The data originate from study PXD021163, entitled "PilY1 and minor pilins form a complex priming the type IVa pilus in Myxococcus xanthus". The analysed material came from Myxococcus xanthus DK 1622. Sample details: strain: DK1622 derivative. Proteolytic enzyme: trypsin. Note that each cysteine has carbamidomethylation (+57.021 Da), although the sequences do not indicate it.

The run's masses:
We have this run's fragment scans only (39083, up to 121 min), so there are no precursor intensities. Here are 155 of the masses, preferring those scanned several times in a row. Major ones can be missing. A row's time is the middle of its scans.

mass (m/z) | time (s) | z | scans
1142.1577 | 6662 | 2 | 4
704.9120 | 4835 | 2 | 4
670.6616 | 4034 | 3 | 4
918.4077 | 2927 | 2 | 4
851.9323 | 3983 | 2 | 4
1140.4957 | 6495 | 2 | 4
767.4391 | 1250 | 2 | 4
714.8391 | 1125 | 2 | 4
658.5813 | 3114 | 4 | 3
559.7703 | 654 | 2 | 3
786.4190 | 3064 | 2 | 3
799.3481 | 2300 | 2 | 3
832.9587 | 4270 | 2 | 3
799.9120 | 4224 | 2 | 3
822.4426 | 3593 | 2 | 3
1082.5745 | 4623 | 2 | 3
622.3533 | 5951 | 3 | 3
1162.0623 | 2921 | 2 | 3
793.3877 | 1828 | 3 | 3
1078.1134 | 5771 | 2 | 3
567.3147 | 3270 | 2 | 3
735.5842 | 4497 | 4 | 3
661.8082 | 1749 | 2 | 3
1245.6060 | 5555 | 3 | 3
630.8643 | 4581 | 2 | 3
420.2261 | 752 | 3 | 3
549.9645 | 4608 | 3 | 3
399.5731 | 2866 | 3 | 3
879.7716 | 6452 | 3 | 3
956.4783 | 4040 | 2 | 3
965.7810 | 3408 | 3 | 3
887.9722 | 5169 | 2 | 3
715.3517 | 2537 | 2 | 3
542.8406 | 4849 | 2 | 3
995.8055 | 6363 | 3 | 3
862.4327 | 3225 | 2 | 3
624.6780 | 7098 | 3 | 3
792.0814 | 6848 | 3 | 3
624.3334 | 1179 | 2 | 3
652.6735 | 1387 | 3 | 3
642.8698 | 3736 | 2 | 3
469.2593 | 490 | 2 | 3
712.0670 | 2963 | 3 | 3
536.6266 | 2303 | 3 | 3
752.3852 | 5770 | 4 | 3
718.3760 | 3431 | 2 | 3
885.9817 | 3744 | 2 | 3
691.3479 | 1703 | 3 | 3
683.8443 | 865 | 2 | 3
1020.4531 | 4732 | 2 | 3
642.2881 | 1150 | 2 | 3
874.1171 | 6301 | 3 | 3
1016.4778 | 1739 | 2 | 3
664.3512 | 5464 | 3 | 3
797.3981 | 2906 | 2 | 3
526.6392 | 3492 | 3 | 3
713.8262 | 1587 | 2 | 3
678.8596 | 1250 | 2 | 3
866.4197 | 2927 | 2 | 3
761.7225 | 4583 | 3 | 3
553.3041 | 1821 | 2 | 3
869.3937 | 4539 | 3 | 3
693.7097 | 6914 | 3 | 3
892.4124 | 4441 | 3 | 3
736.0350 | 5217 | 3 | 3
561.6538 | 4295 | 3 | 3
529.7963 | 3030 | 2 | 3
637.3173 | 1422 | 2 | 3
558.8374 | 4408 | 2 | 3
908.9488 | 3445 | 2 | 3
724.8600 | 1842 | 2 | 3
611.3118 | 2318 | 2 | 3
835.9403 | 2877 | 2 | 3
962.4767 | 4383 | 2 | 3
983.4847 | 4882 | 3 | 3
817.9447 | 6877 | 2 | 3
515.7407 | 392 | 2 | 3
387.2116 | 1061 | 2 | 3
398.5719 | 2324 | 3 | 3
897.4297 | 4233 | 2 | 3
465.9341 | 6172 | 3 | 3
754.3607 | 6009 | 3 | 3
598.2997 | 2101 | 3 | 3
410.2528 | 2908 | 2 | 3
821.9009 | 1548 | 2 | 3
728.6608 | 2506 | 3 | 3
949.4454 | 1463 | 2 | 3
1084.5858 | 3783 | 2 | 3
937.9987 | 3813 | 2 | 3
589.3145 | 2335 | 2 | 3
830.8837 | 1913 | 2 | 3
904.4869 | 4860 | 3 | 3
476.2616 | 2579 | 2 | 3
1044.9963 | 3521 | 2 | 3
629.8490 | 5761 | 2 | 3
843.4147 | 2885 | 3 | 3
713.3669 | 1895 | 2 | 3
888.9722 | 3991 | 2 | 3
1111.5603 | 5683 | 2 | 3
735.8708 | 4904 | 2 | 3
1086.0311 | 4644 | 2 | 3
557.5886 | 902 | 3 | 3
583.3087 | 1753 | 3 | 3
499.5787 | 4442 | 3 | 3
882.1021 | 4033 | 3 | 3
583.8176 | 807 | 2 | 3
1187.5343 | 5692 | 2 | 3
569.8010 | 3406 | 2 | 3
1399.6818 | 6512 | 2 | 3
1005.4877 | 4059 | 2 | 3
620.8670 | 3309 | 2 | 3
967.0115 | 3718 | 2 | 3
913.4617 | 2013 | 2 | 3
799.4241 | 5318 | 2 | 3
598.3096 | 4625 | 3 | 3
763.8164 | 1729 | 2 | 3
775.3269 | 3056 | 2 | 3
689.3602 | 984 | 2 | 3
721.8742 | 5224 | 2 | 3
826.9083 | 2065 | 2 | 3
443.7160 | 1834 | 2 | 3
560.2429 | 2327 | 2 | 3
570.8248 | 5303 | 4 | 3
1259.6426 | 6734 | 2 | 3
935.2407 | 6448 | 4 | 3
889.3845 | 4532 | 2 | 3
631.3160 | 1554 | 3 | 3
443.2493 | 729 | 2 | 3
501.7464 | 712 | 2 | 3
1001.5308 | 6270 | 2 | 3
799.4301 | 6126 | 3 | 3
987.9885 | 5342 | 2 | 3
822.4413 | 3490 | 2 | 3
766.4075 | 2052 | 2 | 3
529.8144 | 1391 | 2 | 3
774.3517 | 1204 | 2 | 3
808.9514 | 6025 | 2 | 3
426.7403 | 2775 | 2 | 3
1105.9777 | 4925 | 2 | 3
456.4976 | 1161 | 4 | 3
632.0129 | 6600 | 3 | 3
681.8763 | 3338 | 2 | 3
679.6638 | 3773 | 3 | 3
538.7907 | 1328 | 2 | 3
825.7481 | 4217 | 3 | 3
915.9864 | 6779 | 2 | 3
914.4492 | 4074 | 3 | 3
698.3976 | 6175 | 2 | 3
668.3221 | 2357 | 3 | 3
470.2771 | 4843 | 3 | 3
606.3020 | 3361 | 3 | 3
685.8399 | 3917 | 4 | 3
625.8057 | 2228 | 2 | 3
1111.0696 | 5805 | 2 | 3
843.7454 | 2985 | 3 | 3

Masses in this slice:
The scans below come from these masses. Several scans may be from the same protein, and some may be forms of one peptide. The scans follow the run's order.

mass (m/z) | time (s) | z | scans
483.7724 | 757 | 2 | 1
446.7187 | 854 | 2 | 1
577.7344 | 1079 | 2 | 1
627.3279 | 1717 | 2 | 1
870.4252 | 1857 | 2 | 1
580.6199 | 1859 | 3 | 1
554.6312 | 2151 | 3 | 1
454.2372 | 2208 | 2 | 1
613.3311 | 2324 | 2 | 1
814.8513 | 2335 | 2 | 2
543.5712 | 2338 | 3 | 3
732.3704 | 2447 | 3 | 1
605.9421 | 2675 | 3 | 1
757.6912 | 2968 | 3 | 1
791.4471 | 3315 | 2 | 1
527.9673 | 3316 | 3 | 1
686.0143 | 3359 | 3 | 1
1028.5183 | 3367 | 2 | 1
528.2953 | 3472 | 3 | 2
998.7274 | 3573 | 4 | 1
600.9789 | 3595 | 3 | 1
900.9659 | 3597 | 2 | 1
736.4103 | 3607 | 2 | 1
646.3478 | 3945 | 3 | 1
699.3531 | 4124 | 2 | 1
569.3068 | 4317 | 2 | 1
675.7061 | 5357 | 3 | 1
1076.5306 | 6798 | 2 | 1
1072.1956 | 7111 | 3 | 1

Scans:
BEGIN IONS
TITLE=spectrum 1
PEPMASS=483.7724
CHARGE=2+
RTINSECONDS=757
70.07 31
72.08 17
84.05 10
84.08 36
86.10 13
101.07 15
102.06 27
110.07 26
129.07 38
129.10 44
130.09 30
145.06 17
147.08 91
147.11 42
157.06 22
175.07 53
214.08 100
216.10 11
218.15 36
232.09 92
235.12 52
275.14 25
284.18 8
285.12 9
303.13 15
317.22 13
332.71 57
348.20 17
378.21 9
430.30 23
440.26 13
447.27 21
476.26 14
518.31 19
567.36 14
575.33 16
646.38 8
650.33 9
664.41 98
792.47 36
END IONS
Suggested sequence: SSGAPHLVAK
How sure: confident
Source protein: Aspartate carbamoyltransferase catalytic subunit (pyrB, Q1D6L9)
Interpreted peaks: immonium P at 70.07, immonium V at 72.08, immonium K-NH3 at 84.08, immonium L/I at 86.10, GA-CO internal at 101.07, immonium H at 110.07, GA internal at 129.07, y1-H2O at 129.10, y1-NH3 at 130.09, SG internal at 145.06, a2 at 147.08, y1 at 147.11, b2-H2O at 157.06, b2 at 175.07, b3-H2O at 214.08, SGA internal at 216.10, y2 at 218.15, b3 at 232.09, PH internal at 235.12, a4 at 275.14, y5^2+ at 284.18, b4-H2O at 285.12, b4 at 303.13, y3 at 317.22, y6^2+ at 332.71, PHL internal at 348.20, y4 at 430.30, y9^2+ at 440.26, PHLV internal at 447.27, PHLVA internal at 518.31, y5 at 567.36, b7 at 650.33, y6 at 664.41, y8 at 792.47

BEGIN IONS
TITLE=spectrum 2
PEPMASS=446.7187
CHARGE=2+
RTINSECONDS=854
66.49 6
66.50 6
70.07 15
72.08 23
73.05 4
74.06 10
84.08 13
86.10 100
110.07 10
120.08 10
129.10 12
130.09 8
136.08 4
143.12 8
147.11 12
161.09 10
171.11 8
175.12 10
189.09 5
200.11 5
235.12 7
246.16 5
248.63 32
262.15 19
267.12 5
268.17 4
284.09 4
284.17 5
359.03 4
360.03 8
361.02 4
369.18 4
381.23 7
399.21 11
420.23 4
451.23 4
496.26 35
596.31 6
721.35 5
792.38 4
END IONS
Suggested sequence: TSFHMAAK
How sure: probable
Source protein: Aspartate carbamoyltransferase catalytic subunit (pyrB, Q1D6L9)
Interpreted peaks: a1 at 74.06, immonium K-NH3 at 84.08, immonium H at 110.07, immonium F at 120.08, y1-H2O at 129.10, y1-NH3 at 130.09, y1 at 147.11, a2 at 161.09, b2 at 189.09, y4 at 420.23

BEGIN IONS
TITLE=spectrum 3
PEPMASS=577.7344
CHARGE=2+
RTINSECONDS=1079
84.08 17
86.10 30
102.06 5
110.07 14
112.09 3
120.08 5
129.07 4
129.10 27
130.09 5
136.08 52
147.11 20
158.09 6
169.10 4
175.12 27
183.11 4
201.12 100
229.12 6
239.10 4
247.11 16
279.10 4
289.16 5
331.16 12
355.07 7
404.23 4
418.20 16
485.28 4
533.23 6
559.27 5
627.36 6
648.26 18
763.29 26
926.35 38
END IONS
Suggested sequence: DIYDDDEGGR
How sure: confident
Source protein: WGR domain protein (MXAN_2891, Q1D8C1)
Interpreted peaks: immonium L/I at 86.10, immonium E at 102.06, immonium R-NH3 at 112.09, immonium Y at 136.08, y1-NH3 at 158.09, y1 at 175.12, a2 at 201.12, b2 at 229.12, YD internal at 279.10, y3 at 289.16, y4 at 418.20, y5 at 533.23, y6 at 648.26, y7 at 763.29, y8 at 926.35

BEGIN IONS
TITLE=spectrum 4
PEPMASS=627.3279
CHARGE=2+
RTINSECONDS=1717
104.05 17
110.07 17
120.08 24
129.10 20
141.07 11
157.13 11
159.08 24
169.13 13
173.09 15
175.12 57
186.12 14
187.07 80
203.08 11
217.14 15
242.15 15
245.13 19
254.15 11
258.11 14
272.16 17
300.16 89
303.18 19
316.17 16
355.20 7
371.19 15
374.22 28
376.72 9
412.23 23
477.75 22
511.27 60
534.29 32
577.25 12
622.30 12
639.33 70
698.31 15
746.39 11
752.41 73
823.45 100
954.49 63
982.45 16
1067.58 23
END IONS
Suggested sequence: GELMALQHAQR
How sure: confident
Source protein: WGR domain protein (MXAN_2891, Q1D8C1)
Interpreted peaks: immonium M at 104.05, immonium H at 110.07, a2 at 159.08, y1 at 175.12, b2 at 187.07, MA internal at 203.08, LM-CO internal at 217.14, LQ internal at 242.15, LM internal at 245.13, a3 at 272.16, b3 at 300.16, y2 at 303.18, LMA internal at 316.17, y3 at 374.22, y6^2+ at 376.72, y7^2+ at 412.23, y8^2+ at 477.75, y4 at 511.27, y9^2+ at 534.29, y5-NH3 at 622.30, y5 at 639.33, y6 at 752.41, y7 at 823.45, y8 at 954.49, y9 at 1067.58

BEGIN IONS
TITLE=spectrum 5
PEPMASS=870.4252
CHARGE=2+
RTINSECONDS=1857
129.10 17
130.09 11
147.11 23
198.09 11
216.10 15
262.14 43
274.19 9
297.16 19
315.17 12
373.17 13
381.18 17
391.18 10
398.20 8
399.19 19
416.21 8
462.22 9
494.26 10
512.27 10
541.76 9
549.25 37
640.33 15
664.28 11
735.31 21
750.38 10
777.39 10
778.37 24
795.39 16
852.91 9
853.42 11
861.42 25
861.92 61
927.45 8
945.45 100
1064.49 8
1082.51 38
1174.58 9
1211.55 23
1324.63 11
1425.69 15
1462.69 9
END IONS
Suggested sequence: QSVTLEHPIADSAEDK
How sure: confident
Source protein: Tryptophan halogenase (MXAN_1285, Q1DCT1)
Interpreted peaks: y1-H2O at 129.10, y1-NH3 at 130.09, y1 at 147.11, b2-H2O at 198.09, b2 at 216.10, y2 at 262.14, b3-H2O at 297.16, b3 at 315.17, y3-H2O at 373.17, y3 at 391.18, b4-H2O at 398.20, b4-NH3 at 399.19, b4 at 416.21, y4 at 462.22, b5-NH3 at 512.27, y10^2+ at 541.76, y5 at 549.25, b6-H2O at 640.33, y6 at 664.28, y7 at 735.31, b7-H2O at 777.39, b7-NH3 at 778.37, b7 at 795.39, prec-H2O^2+ at 861.42, prec-NH3^2+ at 861.92, y9-H2O at 927.45, y9 at 945.45, y10-H2O at 1064.49, y10 at 1082.51, b11-NH3 at 1174.58, y11 at 1211.55, y12 at 1324.63, y13 at 1425.69

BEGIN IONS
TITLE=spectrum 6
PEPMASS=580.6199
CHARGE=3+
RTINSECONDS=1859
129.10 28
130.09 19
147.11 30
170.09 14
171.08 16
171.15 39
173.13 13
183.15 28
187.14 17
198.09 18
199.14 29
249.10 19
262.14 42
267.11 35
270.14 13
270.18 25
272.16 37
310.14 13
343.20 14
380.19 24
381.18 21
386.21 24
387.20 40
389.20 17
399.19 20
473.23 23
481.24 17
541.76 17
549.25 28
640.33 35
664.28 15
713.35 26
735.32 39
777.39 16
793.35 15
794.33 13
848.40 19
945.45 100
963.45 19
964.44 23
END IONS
The same neutral mass as scan 5, in a different charge state and at about the same time. Shared peaks include that scan's y1, y2, y5, y6, y7, y9 and y10^2+.
Suggested sequence: QSVTLEHPIADSAEDK
How sure: confident
Source protein: Tryptophan halogenase (MXAN_1285, Q1DCT1)
Interpreted peaks: y1-H2O at 129.10, y1-NH3 at 130.09, y1 at 147.11, b2-H2O at 198.09, EH-H2O internal at 249.10, y2 at 262.14, EH internal at 267.11, LEH internal at 380.19, b7-H2O^2+ at 389.20, b4-NH3 at 399.19, y9^2+ at 473.23, TLEH internal at 481.24, y10^2+ at 541.76, y5 at 549.25, b6-H2O at 640.33, y6 at 664.28, y13^2+ at 713.35, y7 at 735.32, b7-H2O at 777.39, y8 at 848.40, y9 at 945.45
Further peaks fit a co-eluting peptide: VVAVEYDPNR/2 at m/z 581.30, with b2 at 199.14, b3 at 270.18, y3 at 386.21, y6 at 793.35, y8 at 963.45

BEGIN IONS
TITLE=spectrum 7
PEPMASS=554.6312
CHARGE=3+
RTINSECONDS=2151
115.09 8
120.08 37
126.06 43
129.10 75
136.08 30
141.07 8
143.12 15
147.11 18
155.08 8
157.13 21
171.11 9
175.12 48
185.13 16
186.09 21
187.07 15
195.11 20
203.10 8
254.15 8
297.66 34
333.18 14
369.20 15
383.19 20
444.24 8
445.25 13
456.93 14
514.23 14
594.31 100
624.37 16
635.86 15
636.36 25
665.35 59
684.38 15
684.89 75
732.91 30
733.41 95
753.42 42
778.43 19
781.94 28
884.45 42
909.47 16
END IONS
Suggested sequence: KLEPGVEMIAPQHGR
How sure: confident
Source protein: Metallo-beta-lactamase family protein (MXAN_1578, Q1DBZ3)
Interpreted peaks: y1 at 175.12, b5-H2O^2+ at 254.15, y5^2+ at 297.66, y6^2+ at 333.18, y3 at 369.20, EPGV internal at 383.19, PGVEM internal at 514.23, y5 at 594.31, b6 at 624.37, y6 at 665.35, b7 at 753.42, y7 at 778.43, b8 at 884.45, y8 at 909.47

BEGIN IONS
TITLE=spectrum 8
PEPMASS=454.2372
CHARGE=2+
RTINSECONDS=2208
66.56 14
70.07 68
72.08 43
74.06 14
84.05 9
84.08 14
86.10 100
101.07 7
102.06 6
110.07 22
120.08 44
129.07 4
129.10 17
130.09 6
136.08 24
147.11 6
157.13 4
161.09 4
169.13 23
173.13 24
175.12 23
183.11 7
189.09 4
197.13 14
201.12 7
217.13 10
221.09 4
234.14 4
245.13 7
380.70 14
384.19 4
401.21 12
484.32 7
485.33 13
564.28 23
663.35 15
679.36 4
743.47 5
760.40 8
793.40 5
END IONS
Suggested sequence: FPVYPER
How sure: confident
Source protein: Histidinol-phosphatase (MXAN_4223, Q1D4M5)
Interpreted peaks: immonium P at 70.07, immonium V at 72.08, immonium E-H2O at 84.05, immonium E at 102.06, immonium F at 120.08, immonium Y at 136.08, PV-CO internal at 169.13, y1 at 175.12, PV internal at 197.13, a2 at 217.13, b2 at 245.13, y6^2+ at 380.70, y3-NH3 at 384.19, y3 at 401.21, y4 at 564.28, y5 at 663.35, y6 at 760.40

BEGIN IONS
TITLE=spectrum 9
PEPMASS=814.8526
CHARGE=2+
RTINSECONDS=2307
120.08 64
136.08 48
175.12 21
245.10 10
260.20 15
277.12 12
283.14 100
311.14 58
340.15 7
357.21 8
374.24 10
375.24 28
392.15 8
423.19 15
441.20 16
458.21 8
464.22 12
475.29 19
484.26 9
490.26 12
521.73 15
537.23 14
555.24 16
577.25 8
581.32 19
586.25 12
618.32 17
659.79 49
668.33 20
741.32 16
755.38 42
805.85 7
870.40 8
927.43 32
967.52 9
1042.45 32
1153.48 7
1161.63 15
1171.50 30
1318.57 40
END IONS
Suggested sequence: FYFEDGDHQDTVR
How sure: confident
Source protein: Tryptophan halogenase (MXAN_1285, Q1DCT1)
Interpreted peaks: immonium F at 120.08, immonium Y at 136.08, y1 at 175.12, FE internal at 277.12, a2 at 283.14, b2 at 311.14, y3 at 375.24, FED internal at 392.15, b3 at 458.21, y8^2+ at 464.22, y4 at 490.26, y9^2+ at 521.73, y10-H2O^2+ at 577.25, y10^2+ at 586.25, y5 at 618.32, y11^2+ at 659.79, y12^2+ at 741.32, y6 at 755.38, prec-H2O^2+ at 805.85, y7 at 870.40, y8 at 927.43, y9 at 1042.45, y10-H2O at 1153.48, y10 at 1171.50, y11 at 1318.57

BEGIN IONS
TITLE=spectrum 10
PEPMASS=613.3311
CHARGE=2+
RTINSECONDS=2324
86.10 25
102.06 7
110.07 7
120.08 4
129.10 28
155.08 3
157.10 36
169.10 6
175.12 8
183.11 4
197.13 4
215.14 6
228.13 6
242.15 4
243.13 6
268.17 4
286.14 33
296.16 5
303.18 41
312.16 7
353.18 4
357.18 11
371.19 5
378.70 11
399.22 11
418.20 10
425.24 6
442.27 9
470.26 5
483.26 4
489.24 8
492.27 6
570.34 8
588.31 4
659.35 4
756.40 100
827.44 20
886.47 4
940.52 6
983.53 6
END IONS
Suggested sequence: GVELAPAVADGAR
How sure: confident
Source protein: Aspartate carbamoyltransferase catalytic subunit (pyrB, Q1D6L9)
Interpreted peaks: immonium L/I at 86.10, immonium E at 102.06, a2 at 129.10, b2 at 157.10, AP internal at 169.10, y1 at 175.12, EL-CO internal at 215.14, AVA internal at 242.15, EL internal at 243.13, PAV internal at 268.17, b3 at 286.14, y3 at 303.18, AVAD internal at 357.18, y8^2+ at 378.70, b4 at 399.22, y4 at 418.20, a5 at 442.27, b5 at 470.26, y5 at 489.24, y6 at 588.31, y7 at 659.35, y8 at 756.40, y9 at 827.44, y10 at 940.52

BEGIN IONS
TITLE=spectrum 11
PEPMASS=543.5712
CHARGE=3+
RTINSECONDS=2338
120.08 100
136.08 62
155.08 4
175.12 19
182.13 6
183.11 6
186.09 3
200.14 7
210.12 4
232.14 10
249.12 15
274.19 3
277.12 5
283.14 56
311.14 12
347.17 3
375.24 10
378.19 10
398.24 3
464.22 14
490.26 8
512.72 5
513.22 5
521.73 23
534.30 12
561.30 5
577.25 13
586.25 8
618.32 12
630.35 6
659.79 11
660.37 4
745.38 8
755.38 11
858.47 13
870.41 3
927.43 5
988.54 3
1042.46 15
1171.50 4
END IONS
The same neutral mass as scan 9, at another charge. The peaks in common include that scan's y7, y8, y8^2+, y9, y9^2+, y10, y10^2+ and y11^2+.
Suggested sequence: FYFEDGDHQDTVR
How sure: confident
Source protein: Tryptophan halogenase (MXAN_1285, Q1DCT1)
Interpreted peaks: immonium F at 120.08, immonium Y at 136.08, y1 at 175.12, FE-CO internal at 249.12, y2 at 274.19, FE internal at 277.12, a2 at 283.14, b2 at 311.14, y3 at 375.24, y6^2+ at 378.19, y8^2+ at 464.22, y4 at 490.26, y9-H2O^2+ at 512.72, y9-NH3^2+ at 513.22, y9^2+ at 521.73, y10-H2O^2+ at 577.25, y10^2+ at 586.25, y5 at 618.32, y11^2+ at 659.79, y6 at 755.38, y7 at 870.41, y8 at 927.43, y9 at 1042.46, y10 at 1171.50

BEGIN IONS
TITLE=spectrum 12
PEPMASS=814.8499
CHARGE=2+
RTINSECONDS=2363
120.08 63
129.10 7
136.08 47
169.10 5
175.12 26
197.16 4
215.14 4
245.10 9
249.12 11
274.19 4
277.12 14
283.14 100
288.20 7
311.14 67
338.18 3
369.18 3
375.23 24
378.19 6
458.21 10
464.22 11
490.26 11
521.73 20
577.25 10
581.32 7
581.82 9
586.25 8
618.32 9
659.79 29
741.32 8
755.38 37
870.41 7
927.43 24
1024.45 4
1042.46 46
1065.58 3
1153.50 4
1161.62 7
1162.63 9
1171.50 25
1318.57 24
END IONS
The same precursor as scan 9. Recurring here: scan 9's y8^2+, y9, y9^2+, y10, y10^2+, y11, y11^2+ and y12^2+.
Suggested sequence: FYFEDGDHQDTVR
How sure: confident
Source protein: Tryptophan halogenase (MXAN_1285, Q1DCT1)
Interpreted peaks: immonium F at 120.08, immonium Y at 136.08, y1 at 175.12, FE-CO internal at 249.12, y2 at 274.19, FE internal at 277.12, a2 at 283.14, b2 at 311.14, y3 at 375.23, y6^2+ at 378.19, b3 at 458.21, y8^2+ at 464.22, y4 at 490.26, y9^2+ at 521.73, y10-H2O^2+ at 577.25, y10^2+ at 586.25, y5 at 618.32, y11^2+ at 659.79, y12^2+ at 741.32, y6 at 755.38, y7 at 870.41, y8 at 927.43, y9-H2O at 1024.45, y9 at 1042.46, y10 at 1171.50, y11 at 1318.57

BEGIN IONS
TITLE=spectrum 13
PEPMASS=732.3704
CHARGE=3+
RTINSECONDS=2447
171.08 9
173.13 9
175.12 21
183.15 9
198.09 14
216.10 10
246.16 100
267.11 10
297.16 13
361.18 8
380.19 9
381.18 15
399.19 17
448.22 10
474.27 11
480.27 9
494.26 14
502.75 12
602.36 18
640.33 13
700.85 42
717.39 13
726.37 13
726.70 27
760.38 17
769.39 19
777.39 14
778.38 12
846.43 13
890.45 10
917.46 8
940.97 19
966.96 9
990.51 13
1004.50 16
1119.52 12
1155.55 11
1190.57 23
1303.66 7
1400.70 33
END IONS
Relative to scan 6, this peptide measures about 455.25 Da heavier. Moved by the same mass: that scan's y1 to 602.36 (y5 here), y2 to 717.39 (y6 here), y5 to 1004.50 (y9 here), y6 to 1119.52 (y10 here), y7 to 1190.57 (y11 here).
Suggested sequence: QSVTLEHPIADSAEDKLDAR
How sure: confident
Source protein: Tryptophan halogenase (MXAN_1285, Q1DCT1)
Interpreted peaks: y1 at 175.12, b2-H2O at 198.09, b2 at 216.10, y2 at 246.16, EH internal at 267.11, b3-H2O at 297.16, y3 at 361.18, LEH internal at 380.19, b4-NH3 at 399.19, y4 at 474.27, b9-H2O^2+ at 494.26, y9^2+ at 502.75, y5 at 602.36, b6-H2O at 640.33, y13^2+ at 700.85, y6 at 717.39, prec-H2O^3+ at 726.37, prec-NH3^3+ at 726.70, y14-H2O^2+ at 760.38, y14^2+ at 769.39, b7-H2O at 777.39, b7-NH3 at 778.38, y7 at 846.43, y16^2+ at 890.45, y17^2+ at 940.97, b18-NH3^2+ at 966.96, y18^2+ at 990.51, y9 at 1004.50, y10 at 1119.52, y11 at 1190.57, y12 at 1303.66, y13 at 1400.70

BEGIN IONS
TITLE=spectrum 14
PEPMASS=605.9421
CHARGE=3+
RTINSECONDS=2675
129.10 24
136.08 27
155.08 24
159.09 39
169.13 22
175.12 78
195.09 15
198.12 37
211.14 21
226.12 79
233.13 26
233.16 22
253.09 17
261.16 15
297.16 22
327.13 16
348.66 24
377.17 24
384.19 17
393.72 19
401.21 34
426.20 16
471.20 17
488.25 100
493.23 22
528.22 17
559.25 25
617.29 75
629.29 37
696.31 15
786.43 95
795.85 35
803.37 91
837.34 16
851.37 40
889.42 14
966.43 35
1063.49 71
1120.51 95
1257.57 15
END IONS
Suggested sequence: PQAFDHGPYWESPER
How sure: confident
Source protein: Tryptophan halogenase (MXAN_1285, Q1DCT1)
Interpreted peaks: immonium Y at 136.08, GP internal at 155.08, immonium W at 159.09, y1 at 175.12, HG internal at 195.09, a2 at 198.12, b2 at 226.12, DH internal at 253.09, b3 at 297.16, b6^2+ at 348.66, b7^2+ at 377.17, y3-NH3 at 384.19, y3 at 401.21, y4 at 488.25, b5 at 559.25, y5 at 617.29, y10^2+ at 629.29, b6 at 696.31, y13^2+ at 795.85, y6 at 803.37, y14-NH3^2+ at 851.37, y7 at 966.43, y8 at 1063.49, y9 at 1120.51, y10 at 1257.57

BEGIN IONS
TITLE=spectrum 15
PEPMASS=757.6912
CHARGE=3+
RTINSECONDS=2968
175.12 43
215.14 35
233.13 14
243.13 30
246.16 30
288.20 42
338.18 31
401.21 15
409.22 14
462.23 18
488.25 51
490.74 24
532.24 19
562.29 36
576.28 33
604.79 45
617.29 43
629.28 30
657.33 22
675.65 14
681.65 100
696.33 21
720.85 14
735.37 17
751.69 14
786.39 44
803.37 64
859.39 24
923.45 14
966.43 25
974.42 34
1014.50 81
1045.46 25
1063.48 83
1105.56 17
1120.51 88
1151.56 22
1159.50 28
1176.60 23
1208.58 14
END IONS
Compared with scan 14, this peptide measures about 455.25 Da heavier. Recurring here: scan 14's y3, y4, y5, y6, y7, y8, y9 and y10^2+. Shifted by that mass, divided by the ion's charge: that scan's b5 to 1014.50 (b9 here), b6 to 1151.56 (b10 here), b6^2+ to 576.28 (b10^2+ here), b7^2+ to 604.79 (b11^2+ here).
Suggested sequence: LDARPQAFDHGPYWESPER
How sure: confident
Source protein: Tryptophan halogenase (MXAN_1285, Q1DCT1)
Interpreted peaks: y1 at 175.12, y3 at 401.21, y4 at 488.25, y8^2+ at 532.24, b10^2+ at 576.28, b11^2+ at 604.79, y5 at 617.29, y10^2+ at 629.28, y17^3+ at 681.65, prec-H2O^3+ at 751.69, y6 at 803.37, y7 at 966.43, b9 at 1014.50, y8 at 1063.48, y9 at 1120.51, b10 at 1151.56, b11 at 1208.58
Further peaks fit a co-eluting peptide: ELLNADYTYADAR/2 at m/z 757.86, with b2 at 243.13, y2 at 246.16, y6 at 696.33, y7 at 859.39, y8 at 974.42, y9 at 1045.46, y10 at 1159.50

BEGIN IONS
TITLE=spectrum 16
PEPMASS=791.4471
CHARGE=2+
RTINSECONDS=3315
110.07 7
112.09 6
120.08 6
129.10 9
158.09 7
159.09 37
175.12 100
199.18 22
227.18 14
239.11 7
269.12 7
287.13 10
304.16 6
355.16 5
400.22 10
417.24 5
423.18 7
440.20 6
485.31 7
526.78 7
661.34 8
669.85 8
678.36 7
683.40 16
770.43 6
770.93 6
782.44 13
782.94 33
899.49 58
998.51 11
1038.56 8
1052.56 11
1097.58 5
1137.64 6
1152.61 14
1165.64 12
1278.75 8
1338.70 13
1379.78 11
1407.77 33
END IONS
Suggested sequence: ILWNRPNSALLER
How sure: confident
Source protein: Tryptophan halogenase (MXAN_1285, Q1DCT1)
Interpreted peaks: immonium R-NH3 at 112.09, y1-NH3 at 158.09, immonium W at 159.09, y1 at 175.12, a2 at 199.18, b2 at 227.18, y2-NH3 at 287.13, y2 at 304.16, y3-NH3 at 400.22, y3 at 417.24, b9^2+ at 526.78, y11-NH3^2+ at 669.85, y11^2+ at 678.36, b5 at 683.40, prec-H2O^2+ at 782.44, prec-NH3^2+ at 782.94, y8 at 899.49, y9-NH3 at 1038.56, b9 at 1052.56, a10 at 1137.64, y10-NH3 at 1152.61, b10 at 1165.64, y11-NH3 at 1338.70, a12 at 1379.78, b12 at 1407.77

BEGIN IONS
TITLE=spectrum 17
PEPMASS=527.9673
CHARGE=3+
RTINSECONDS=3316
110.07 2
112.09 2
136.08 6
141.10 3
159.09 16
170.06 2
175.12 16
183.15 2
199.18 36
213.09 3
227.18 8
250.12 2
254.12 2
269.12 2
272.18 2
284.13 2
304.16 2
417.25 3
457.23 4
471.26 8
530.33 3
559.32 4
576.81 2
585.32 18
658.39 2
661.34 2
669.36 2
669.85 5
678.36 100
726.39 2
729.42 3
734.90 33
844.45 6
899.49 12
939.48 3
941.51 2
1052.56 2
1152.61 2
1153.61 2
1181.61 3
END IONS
Same neutral mass as scan 16, at another charge and at about the same time. The peaks in common include scan 16's b2, b9, y1, y2, y3, y8 and y11^2+.
Suggested sequence: ILWNRPNSALLER
How sure: confident
Source protein: Tryptophan halogenase (MXAN_1285, Q1DCT1)
Interpreted peaks: immonium R-NH3 at 112.09, immonium W at 159.09, y1 at 175.12, a2 at 199.18, b2 at 227.18, y2 at 304.16, y3 at 417.25, WNR internal at 457.23, y4 at 530.33, y10-NH3^2+ at 576.81, y10^2+ at 585.32, y11-H2O^2+ at 669.36, y11-NH3^2+ at 669.85, y11^2+ at 678.36, y12-NH3^2+ at 726.39, y12^2+ at 734.90, y8 at 899.49, b9 at 1052.56, y10-NH3 at 1152.61
Further peaks fit a co-eluting peptide: LPDAVAEALR/2 at m/z 527.80, with y5 at 559.32, y6 at 658.39, y7 at 729.42, y8 at 844.45, y9 at 941.51

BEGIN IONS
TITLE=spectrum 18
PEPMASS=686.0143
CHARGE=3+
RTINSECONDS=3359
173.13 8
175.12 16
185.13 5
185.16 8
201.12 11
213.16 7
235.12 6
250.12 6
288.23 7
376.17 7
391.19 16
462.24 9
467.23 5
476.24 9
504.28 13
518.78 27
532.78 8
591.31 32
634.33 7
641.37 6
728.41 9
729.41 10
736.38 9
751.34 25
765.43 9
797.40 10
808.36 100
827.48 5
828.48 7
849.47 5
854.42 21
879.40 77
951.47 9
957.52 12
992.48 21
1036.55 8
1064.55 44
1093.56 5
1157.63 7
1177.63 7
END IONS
Suggested sequence: LSQPHAYGPLLAGCSLSER
How sure: confident
Source protein: Tryptophan halogenase (MXAN_1285, Q1DCT1)
Interpreted peaks: a2 at 173.13, y1 at 175.12, LA internal at 185.13, b2 at 201.12, PH internal at 235.12, y6^2+ at 376.17, y3 at 391.19, b9-H2O^2+ at 467.23, b9^2+ at 476.24, y4 at 504.28, b10^2+ at 532.78, y5 at 591.31, b6 at 634.33, y6 at 751.34, b7 at 797.40, y7 at 808.36, b8 at 854.42, y8 at 879.40, b9 at 951.47, y9 at 992.48, a10 at 1036.55, b10 at 1064.55, b11 at 1177.63

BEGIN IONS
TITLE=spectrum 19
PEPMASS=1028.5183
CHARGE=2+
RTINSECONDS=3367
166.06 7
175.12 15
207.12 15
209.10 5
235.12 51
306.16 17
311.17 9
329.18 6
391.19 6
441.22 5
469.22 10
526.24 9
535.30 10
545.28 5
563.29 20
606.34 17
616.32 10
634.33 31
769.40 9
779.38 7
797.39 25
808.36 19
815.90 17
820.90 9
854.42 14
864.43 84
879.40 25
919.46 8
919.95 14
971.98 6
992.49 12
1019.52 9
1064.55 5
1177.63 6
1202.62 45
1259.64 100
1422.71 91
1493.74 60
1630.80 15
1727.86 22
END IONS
Same neutral mass as scan 18, in a different charge state and at about the same time. Recurring here: that scan's b8, b10, b11, y1, y3, y7, y8 and y9.
Suggested sequence: LSQPHAYGPLLAGCSLSER
How sure: confident
Source protein: Tryptophan halogenase (MXAN_1285, Q1DCT1)
Interpreted peaks: y1 at 175.12, PH-CO internal at 207.12, HA internal at 209.10, PH internal at 235.12, PHA internal at 306.16, b3-H2O at 311.17, b3 at 329.18, y3 at 391.19, PHAY internal at 469.22, PHAYG internal at 526.24, a5 at 535.30, b5-H2O at 545.28, b5 at 563.29, a6 at 606.34, b6-H2O at 616.32, b6 at 634.33, a7 at 769.40, b7-H2O at 779.38, b7 at 797.39, y7 at 808.36, y15^2+ at 815.90, b8 at 854.42, y16^2+ at 864.43, y8 at 879.40, y17-H2O^2+ at 919.46, y17-NH3^2+ at 919.95, y18^2+ at 971.98, y9 at 992.49, prec-H2O^2+ at 1019.52, b10 at 1064.55, b11 at 1177.63, y11 at 1202.62, y12 at 1259.64, y13 at 1422.71, y14 at 1493.74, y15 at 1630.80, y16 at 1727.86

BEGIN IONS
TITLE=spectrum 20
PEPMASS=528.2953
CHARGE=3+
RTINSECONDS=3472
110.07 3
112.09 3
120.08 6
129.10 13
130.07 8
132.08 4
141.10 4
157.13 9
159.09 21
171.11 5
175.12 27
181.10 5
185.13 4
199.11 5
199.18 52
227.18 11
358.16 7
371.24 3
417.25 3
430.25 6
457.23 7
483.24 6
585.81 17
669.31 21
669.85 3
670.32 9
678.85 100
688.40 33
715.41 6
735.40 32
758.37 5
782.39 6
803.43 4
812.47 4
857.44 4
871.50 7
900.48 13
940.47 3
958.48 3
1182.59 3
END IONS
Relative to scan 17, the neutral mass is about 0.98 Da heavier. Shared peaks include scan 17's b2, y1 and y3. Shifted by that mass, divided by the ion's charge: scan 17's y8 to 900.48, y10^2+ to 585.81, y11^2+ to 678.85, y12^2+ to 735.40.
Suggested sequence: ILWNRPN[Deamidated]SALLER
How sure: confident
Source protein: Tryptophan halogenase (MXAN_1285, Q1DCT1)
Interpreted peaks: immonium R-NH3 at 112.09, AL-CO internal at 157.13, immonium W at 159.09, y1 at 175.12, AL internal at 185.13, a2 at 199.18, b2 at 227.18, y3 at 417.25, WNR internal at 457.23, y10^2+ at 585.81, y11-H2O^2+ at 669.85, y11^2+ at 678.85, y6 at 688.40, y12^2+ at 735.40, y7 at 803.43, y8 at 900.48

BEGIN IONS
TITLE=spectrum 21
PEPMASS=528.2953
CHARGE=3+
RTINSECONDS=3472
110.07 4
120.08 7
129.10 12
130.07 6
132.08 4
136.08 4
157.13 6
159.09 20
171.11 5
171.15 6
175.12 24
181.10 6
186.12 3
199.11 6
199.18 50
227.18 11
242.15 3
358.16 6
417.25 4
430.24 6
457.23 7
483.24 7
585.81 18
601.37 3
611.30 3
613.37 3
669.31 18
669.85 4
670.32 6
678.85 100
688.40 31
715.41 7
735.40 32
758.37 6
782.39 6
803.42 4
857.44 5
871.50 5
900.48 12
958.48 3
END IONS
The same precursor as scan 20 and at about the same time. Shared peaks include that scan's y1, y3, y6, y7, y8, y10^2+, y11^2+ and y12^2+.
Suggested sequence: ILWNRPN[Deamidated]SALLER
How sure: confident
Source protein: Tryptophan halogenase (MXAN_1285, Q1DCT1)
Interpreted peaks: immonium W at 159.09, y1 at 175.12, a2 at 199.18, b2 at 227.18, y3 at 417.25, WNR internal at 457.23, y10^2+ at 585.81, y11-H2O^2+ at 669.85, y11^2+ at 678.85, y6 at 688.40, y12^2+ at 735.40, y7 at 803.42, y8 at 900.48

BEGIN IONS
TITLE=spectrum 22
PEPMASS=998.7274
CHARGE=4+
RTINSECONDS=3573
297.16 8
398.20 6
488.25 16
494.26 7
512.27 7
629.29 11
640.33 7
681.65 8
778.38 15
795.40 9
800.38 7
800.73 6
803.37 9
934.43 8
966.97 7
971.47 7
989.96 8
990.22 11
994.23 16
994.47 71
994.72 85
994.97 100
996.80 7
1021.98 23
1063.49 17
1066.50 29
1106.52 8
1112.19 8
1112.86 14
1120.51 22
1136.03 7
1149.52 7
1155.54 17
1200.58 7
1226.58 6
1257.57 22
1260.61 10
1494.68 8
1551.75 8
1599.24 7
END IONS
Relative to scan 15, the neutral mass is about 1720.83 Da heavier. Shared peaks include scan 15's y4, y6, y8, y9, y10^2+ and y17^3+.
Suggested sequence: QSVTLEHPIADSAEDKLDARPQAFDHGPYWESPER
How sure: probable
Source protein: Tryptophan halogenase (MXAN_1285, Q1DCT1)
Interpreted peaks: b3-H2O at 297.16, b7^2+ at 398.20, y4 at 488.25, b9-H2O^2+ at 494.26, b5-NH3 at 512.27, y10^2+ at 629.29, b6-H2O at 640.33, y17^3+ at 681.65, b7-NH3 at 778.38, b7 at 795.40, y6 at 803.37, y24^3+ at 934.43, b18-NH3^2+ at 966.97, prec-H2O^4+ at 994.23, prec-NH3^4+ at 994.47, prec-NH3^4+ iso1 at 994.72, prec-NH3^4+ iso2 at 994.97, y17^2+ at 1021.98, y8 at 1063.49, y28^3+ at 1066.50, y29^3+ at 1112.19, y9 at 1120.51, y19^2+ at 1136.03, y32^3+ at 1226.58, y10 at 1257.57, b12-H2O at 1260.61, y28^2+ at 1599.24

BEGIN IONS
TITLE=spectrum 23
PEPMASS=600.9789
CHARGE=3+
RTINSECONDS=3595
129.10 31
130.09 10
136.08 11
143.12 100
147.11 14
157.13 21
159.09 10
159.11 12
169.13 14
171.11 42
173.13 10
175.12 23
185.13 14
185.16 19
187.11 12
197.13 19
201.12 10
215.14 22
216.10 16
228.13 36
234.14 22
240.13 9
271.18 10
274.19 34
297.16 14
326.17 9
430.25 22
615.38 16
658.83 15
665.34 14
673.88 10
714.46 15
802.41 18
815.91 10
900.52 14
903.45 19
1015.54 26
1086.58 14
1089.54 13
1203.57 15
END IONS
Suggested sequence: GLGASVLNWTHTGSSVSK
How sure: confident
Source protein: Aspartate carbamoyltransferase catalytic subunit (pyrB, Q1D6L9)
Interpreted peaks: y1-H2O at 129.10, y1-NH3 at 130.09, a2 at 143.12, y1 at 147.11, immonium W at 159.09, SV-CO internal at 159.11, b2 at 171.11, SV internal at 187.11, GAS internal at 216.10, b3 at 228.13, y2 at 234.14, y12^2+ at 658.83, y7 at 665.34, y8 at 802.41, y16^2+ at 815.91, y9 at 903.45, y10 at 1089.54, y11 at 1203.57

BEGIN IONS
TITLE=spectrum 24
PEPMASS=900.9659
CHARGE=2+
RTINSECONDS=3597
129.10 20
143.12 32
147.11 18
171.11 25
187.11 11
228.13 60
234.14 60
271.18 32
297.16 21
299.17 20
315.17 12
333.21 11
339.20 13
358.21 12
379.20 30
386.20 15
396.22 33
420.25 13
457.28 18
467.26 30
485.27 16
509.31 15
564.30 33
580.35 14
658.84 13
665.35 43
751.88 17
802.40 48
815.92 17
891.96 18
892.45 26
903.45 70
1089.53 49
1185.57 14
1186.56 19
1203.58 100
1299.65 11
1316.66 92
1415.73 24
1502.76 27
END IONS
The same neutral mass as scan 23, in a different charge state and at about the same time. Shared peaks include scan 23's y2, y7, y8, y9, y10, y11, y12^2+ and y16^2+.
Suggested sequence: GLGASVLNWTHTGSSVSK
How sure: confident
Source protein: Aspartate carbamoyltransferase catalytic subunit (pyrB, Q1D6L9)
Interpreted peaks: y1-H2O at 129.10, a2 at 143.12, y1 at 147.11, b2 at 171.11, SV internal at 187.11, b3 at 228.13, y2 at 234.14, a4 at 271.18, b4 at 299.17, GASV internal at 315.17, y3 at 333.21, a5 at 358.21, b5 at 386.20, y4 at 420.25, a6 at 457.28, b6-H2O at 467.26, b6 at 485.27, y6 at 564.30, b7-H2O at 580.35, y12^2+ at 658.84, y7 at 665.35, y14^2+ at 751.88, y8 at 802.40, y16^2+ at 815.92, prec-H2O^2+ at 891.96, prec-NH3^2+ at 892.45, y9 at 903.45, y10 at 1089.53, y11-H2O at 1185.57, y11-H2O iso1 at 1186.56, y11 at 1203.58, y12 at 1316.66, y13 at 1415.73, y14 at 1502.76

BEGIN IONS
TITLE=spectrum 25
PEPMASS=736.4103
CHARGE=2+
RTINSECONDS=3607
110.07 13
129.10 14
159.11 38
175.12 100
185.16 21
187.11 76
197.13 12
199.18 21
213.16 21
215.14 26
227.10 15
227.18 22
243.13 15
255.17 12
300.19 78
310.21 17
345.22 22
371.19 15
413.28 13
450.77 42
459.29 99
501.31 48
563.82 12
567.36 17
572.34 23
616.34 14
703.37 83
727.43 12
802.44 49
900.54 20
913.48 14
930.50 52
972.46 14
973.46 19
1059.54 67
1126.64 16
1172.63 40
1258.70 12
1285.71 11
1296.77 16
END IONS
Suggested sequence: SVILEQVSN[Deamidated]GVAVR
How sure: confident
Source protein: Aspartate carbamoyltransferase catalytic subunit (pyrB, Q1D6L9)
Interpreted peaks: a2 at 159.11, y1 at 175.12, VI-CO internal at 185.16, b2 at 187.11, IL-CO internal at 199.18, VI internal at 213.16, LE-CO internal at 215.14, IL internal at 227.18, LE internal at 243.13, b3 at 300.19, y3 at 345.22, LEQ internal at 371.19, b4 at 413.28, y5 at 501.31, y6 at 616.34, y7 at 703.37, y8 at 802.44, y9-NH3 at 913.48, y9 at 930.50, y10 at 1059.54, y11 at 1172.63, y12 at 1285.71

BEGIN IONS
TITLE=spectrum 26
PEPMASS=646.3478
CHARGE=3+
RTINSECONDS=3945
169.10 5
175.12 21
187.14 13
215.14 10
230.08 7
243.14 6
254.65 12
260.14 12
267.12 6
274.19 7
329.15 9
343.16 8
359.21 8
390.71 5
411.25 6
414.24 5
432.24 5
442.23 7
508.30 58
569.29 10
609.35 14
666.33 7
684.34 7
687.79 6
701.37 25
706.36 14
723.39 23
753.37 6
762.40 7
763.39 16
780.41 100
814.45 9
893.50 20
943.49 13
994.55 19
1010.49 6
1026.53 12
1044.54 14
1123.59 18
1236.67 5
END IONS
Suggested sequence: DPPPLWLPYLLGEDRR
How sure: unlikely
Not ruled out: DLVVAAPPCLSLTRDPGR [unlikely]
Interpreted peaks under the best match: y1 at 175.12, b6 at 706.36, y13^2+ at 814.45

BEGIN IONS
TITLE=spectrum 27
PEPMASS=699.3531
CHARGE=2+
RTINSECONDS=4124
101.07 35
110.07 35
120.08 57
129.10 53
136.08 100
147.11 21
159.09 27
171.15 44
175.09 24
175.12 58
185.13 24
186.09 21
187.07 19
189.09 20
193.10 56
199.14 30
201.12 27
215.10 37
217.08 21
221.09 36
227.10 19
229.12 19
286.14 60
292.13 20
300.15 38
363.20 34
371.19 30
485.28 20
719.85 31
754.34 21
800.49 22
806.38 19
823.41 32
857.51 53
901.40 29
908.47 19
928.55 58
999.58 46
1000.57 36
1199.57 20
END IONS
Suggested sequence: VVANLFFEDSTR
How sure: probable
Source protein: Aspartate carbamoyltransferase catalytic subunit (pyrB, Q1D6L9)
Interpreted peaks: immonium F at 120.08, a2 at 171.15, y1 at 175.12, b2 at 199.14, y3 at 363.20, y6 at 754.34, y7 at 901.40, y10 at 1199.57

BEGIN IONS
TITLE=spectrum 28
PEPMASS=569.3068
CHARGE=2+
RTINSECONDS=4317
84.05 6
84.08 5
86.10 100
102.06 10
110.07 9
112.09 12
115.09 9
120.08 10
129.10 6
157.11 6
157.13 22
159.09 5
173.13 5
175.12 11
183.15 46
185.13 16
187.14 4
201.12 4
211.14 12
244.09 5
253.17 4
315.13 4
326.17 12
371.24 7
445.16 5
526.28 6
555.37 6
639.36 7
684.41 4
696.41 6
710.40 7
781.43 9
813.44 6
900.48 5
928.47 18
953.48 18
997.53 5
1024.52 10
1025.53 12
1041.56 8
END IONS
Suggested sequence: IAGDAALGFFR
How sure: confident
Source protein: Histidinol-phosphatase (MXAN_4223, Q1D4M5)
Interpreted peaks: immonium L/I at 86.10, immonium R-NH3 at 112.09, immonium F at 120.08, y1-H2O at 157.11, a2 at 157.13, y1 at 175.12, b2 at 185.13, AGD internal at 244.09, AGDA internal at 315.13, y4 at 526.28, y5 at 639.36, y6 at 710.40, y7 at 781.43, y9 at 953.48, y10 at 1024.52, y10 iso1 at 1025.53

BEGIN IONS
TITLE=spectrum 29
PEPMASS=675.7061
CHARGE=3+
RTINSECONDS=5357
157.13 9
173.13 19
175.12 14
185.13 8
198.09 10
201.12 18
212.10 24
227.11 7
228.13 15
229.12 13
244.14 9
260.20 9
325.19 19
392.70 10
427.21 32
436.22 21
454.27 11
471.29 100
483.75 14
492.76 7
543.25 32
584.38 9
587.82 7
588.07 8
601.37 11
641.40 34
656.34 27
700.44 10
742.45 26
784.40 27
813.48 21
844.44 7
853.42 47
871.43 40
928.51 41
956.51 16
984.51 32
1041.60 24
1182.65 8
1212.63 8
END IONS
Suggested sequence: SRPSDIQSILDATGLPNLK
How sure: confident
Source protein: WGR domain protein (MXAN_2891, Q1D8C1)
Interpreted peaks: SI-CO internal at 173.13, SI internal at 201.12, PN internal at 212.10, b2-NH3 at 227.11, NL internal at 228.13, DI internal at 229.12, b2 at 244.14, y2 at 260.20, LPN internal at 325.19, b7^2+ at 392.70, b8-H2O^2+ at 427.21, b8^2+ at 436.22, y4-NH3 at 454.27, y4 at 471.29, b9-H2O^2+ at 483.75, b9^2+ at 492.76, b5 at 543.25, y5 at 584.38, y6 at 641.40, b6 at 656.34, y7 at 742.45, b7 at 784.40, y8 at 813.48, b8-H2O at 853.42, b8 at 871.43, y9 at 928.51, a9 at 956.51, b9 at 984.51, y10 at 1041.60, b11 at 1212.63

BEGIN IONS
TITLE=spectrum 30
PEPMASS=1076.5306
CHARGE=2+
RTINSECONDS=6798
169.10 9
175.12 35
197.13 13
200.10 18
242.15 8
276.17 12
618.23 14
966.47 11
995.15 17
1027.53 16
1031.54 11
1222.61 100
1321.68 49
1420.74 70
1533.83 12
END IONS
Suggested sequence: unidentified

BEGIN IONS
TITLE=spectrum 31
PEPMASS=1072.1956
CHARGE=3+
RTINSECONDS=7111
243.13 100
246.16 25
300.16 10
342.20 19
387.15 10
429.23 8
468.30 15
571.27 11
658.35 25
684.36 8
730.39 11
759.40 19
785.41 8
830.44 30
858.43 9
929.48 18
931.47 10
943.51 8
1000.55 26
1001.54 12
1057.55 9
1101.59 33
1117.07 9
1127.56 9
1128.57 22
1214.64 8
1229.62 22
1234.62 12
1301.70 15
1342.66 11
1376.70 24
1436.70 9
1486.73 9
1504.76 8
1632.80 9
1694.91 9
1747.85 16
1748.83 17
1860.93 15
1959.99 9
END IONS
Suggested sequence: unassigned
Seems to contain ions of: LEVSTSESFSSVVLDQQFTAQAQFDHALK/3 at m/z 1071.53, with b2 at 243.13, b3 at 342.20, b4 at 429.23, y4 at 468.30, y6 at 730.39, y8 at 929.48, y11 at 1229.62, y12 at 1376.70, y13 at 1504.76, y15 at 1747.85, y16 at 1860.93, y17 at 1959.99

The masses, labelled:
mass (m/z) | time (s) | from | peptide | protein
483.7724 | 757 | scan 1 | SSGAPHLVAK | pyrB
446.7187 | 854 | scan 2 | TSFHMAAK | pyrB
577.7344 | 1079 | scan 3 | DIYDDDEGGR | WGR domain protein (Q1D8C1)
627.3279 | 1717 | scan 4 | GELMALQHAQR | WGR domain protein (Q1D8C1)
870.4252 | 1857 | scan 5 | QSVTLEHPIADSAEDK | Tryptophan halogenase (Q1DCT1)
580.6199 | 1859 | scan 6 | QSVTLEHPIADSAEDK | Tryptophan halogenase (Q1DCT1)
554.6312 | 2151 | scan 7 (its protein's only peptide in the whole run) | KLEPGVEMIAPQHGR | Metallo-beta-lactamase family protein (Q1DBZ3) (rests on one peptide)
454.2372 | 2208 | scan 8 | FPVYPER | Histidinol-phosphatase (Q1D4M5)
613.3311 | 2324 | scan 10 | GVELAPAVADGAR | pyrB
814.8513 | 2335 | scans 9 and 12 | FYFEDGDHQDTVR | Tryptophan halogenase (Q1DCT1)
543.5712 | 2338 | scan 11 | FYFEDGDHQDTVR | Tryptophan halogenase (Q1DCT1)
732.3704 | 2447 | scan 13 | QSVTLEHPIADSAEDKLDAR | Tryptophan halogenase (Q1DCT1)
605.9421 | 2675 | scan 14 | PQAFDHGPYWESPER | Tryptophan halogenase (Q1DCT1)
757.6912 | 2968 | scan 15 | LDARPQAFDHGPYWESPER | Tryptophan halogenase (Q1DCT1)
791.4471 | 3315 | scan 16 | ILWNRPNSALLER | Tryptophan halogenase (Q1DCT1)
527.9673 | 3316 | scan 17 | ILWNRPNSALLER | Tryptophan halogenase (Q1DCT1)
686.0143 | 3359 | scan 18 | LSQPHAYGPLLAGCSLSER | Tryptophan halogenase (Q1DCT1)
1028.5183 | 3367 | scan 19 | LSQPHAYGPLLAGCSLSER | Tryptophan halogenase (Q1DCT1)
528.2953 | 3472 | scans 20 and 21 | ILWNRPN[Deamidated]SALLER | Tryptophan halogenase (Q1DCT1)
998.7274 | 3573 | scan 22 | QSVTLEHPIADSAEDKLDARPQAFDHGPYWESPER | Tryptophan halogenase (Q1DCT1)
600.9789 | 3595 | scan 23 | GLGASVLNWTHTGSSVSK | pyrB
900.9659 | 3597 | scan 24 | GLGASVLNWTHTGSSVSK | pyrB
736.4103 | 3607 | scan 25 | SVILEQVSN[Deamidated]GVAVR | pyrB
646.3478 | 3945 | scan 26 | DPPPLWLPYLLGEDRR (only a guess) | -
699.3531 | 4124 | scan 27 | VVANLFFEDSTR | pyrB
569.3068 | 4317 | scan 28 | IAGDAALGFFR | Histidinol-phosphatase (Q1D4M5)
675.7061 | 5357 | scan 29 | SRPSDIQSILDATGLPNLK | WGR domain protein (Q1D8C1)
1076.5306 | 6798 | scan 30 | unknown | -
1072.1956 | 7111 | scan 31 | unknown | -

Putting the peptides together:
- Scans 1, 2, 10, 23, 24, 25 and 27: 6 peptides of Aspartate carbamoyltransferase catalytic subunit (pyrB, Q1D6L9). These scans cover residues 40-51, 54-79, 104-113 and 262-288 of its 297 residues.
- Scans 3, 4 and 29: 3 peptides of WGR domain protein (MXAN_2891, Q1D8C1). These scans cover residues 111-121, 330-348 and 434-443 of its 449 residues.
- Scans 5, 6, 9, 11, 12, 13, 14, 15, 16, 17, 18, 19, 20, 21 and 22: 8 peptides of Tryptophan halogenase (MXAN_1285, Q1DCT1). These scans cover residues 492-526 and 544-588 of its 604 residues.
- Scans 8 and 28: 2 peptides of Histidinol-phosphatase (MXAN_4223, Q1D4M5). These scans cover residues 17-27 and 160-166 of its 259 residues.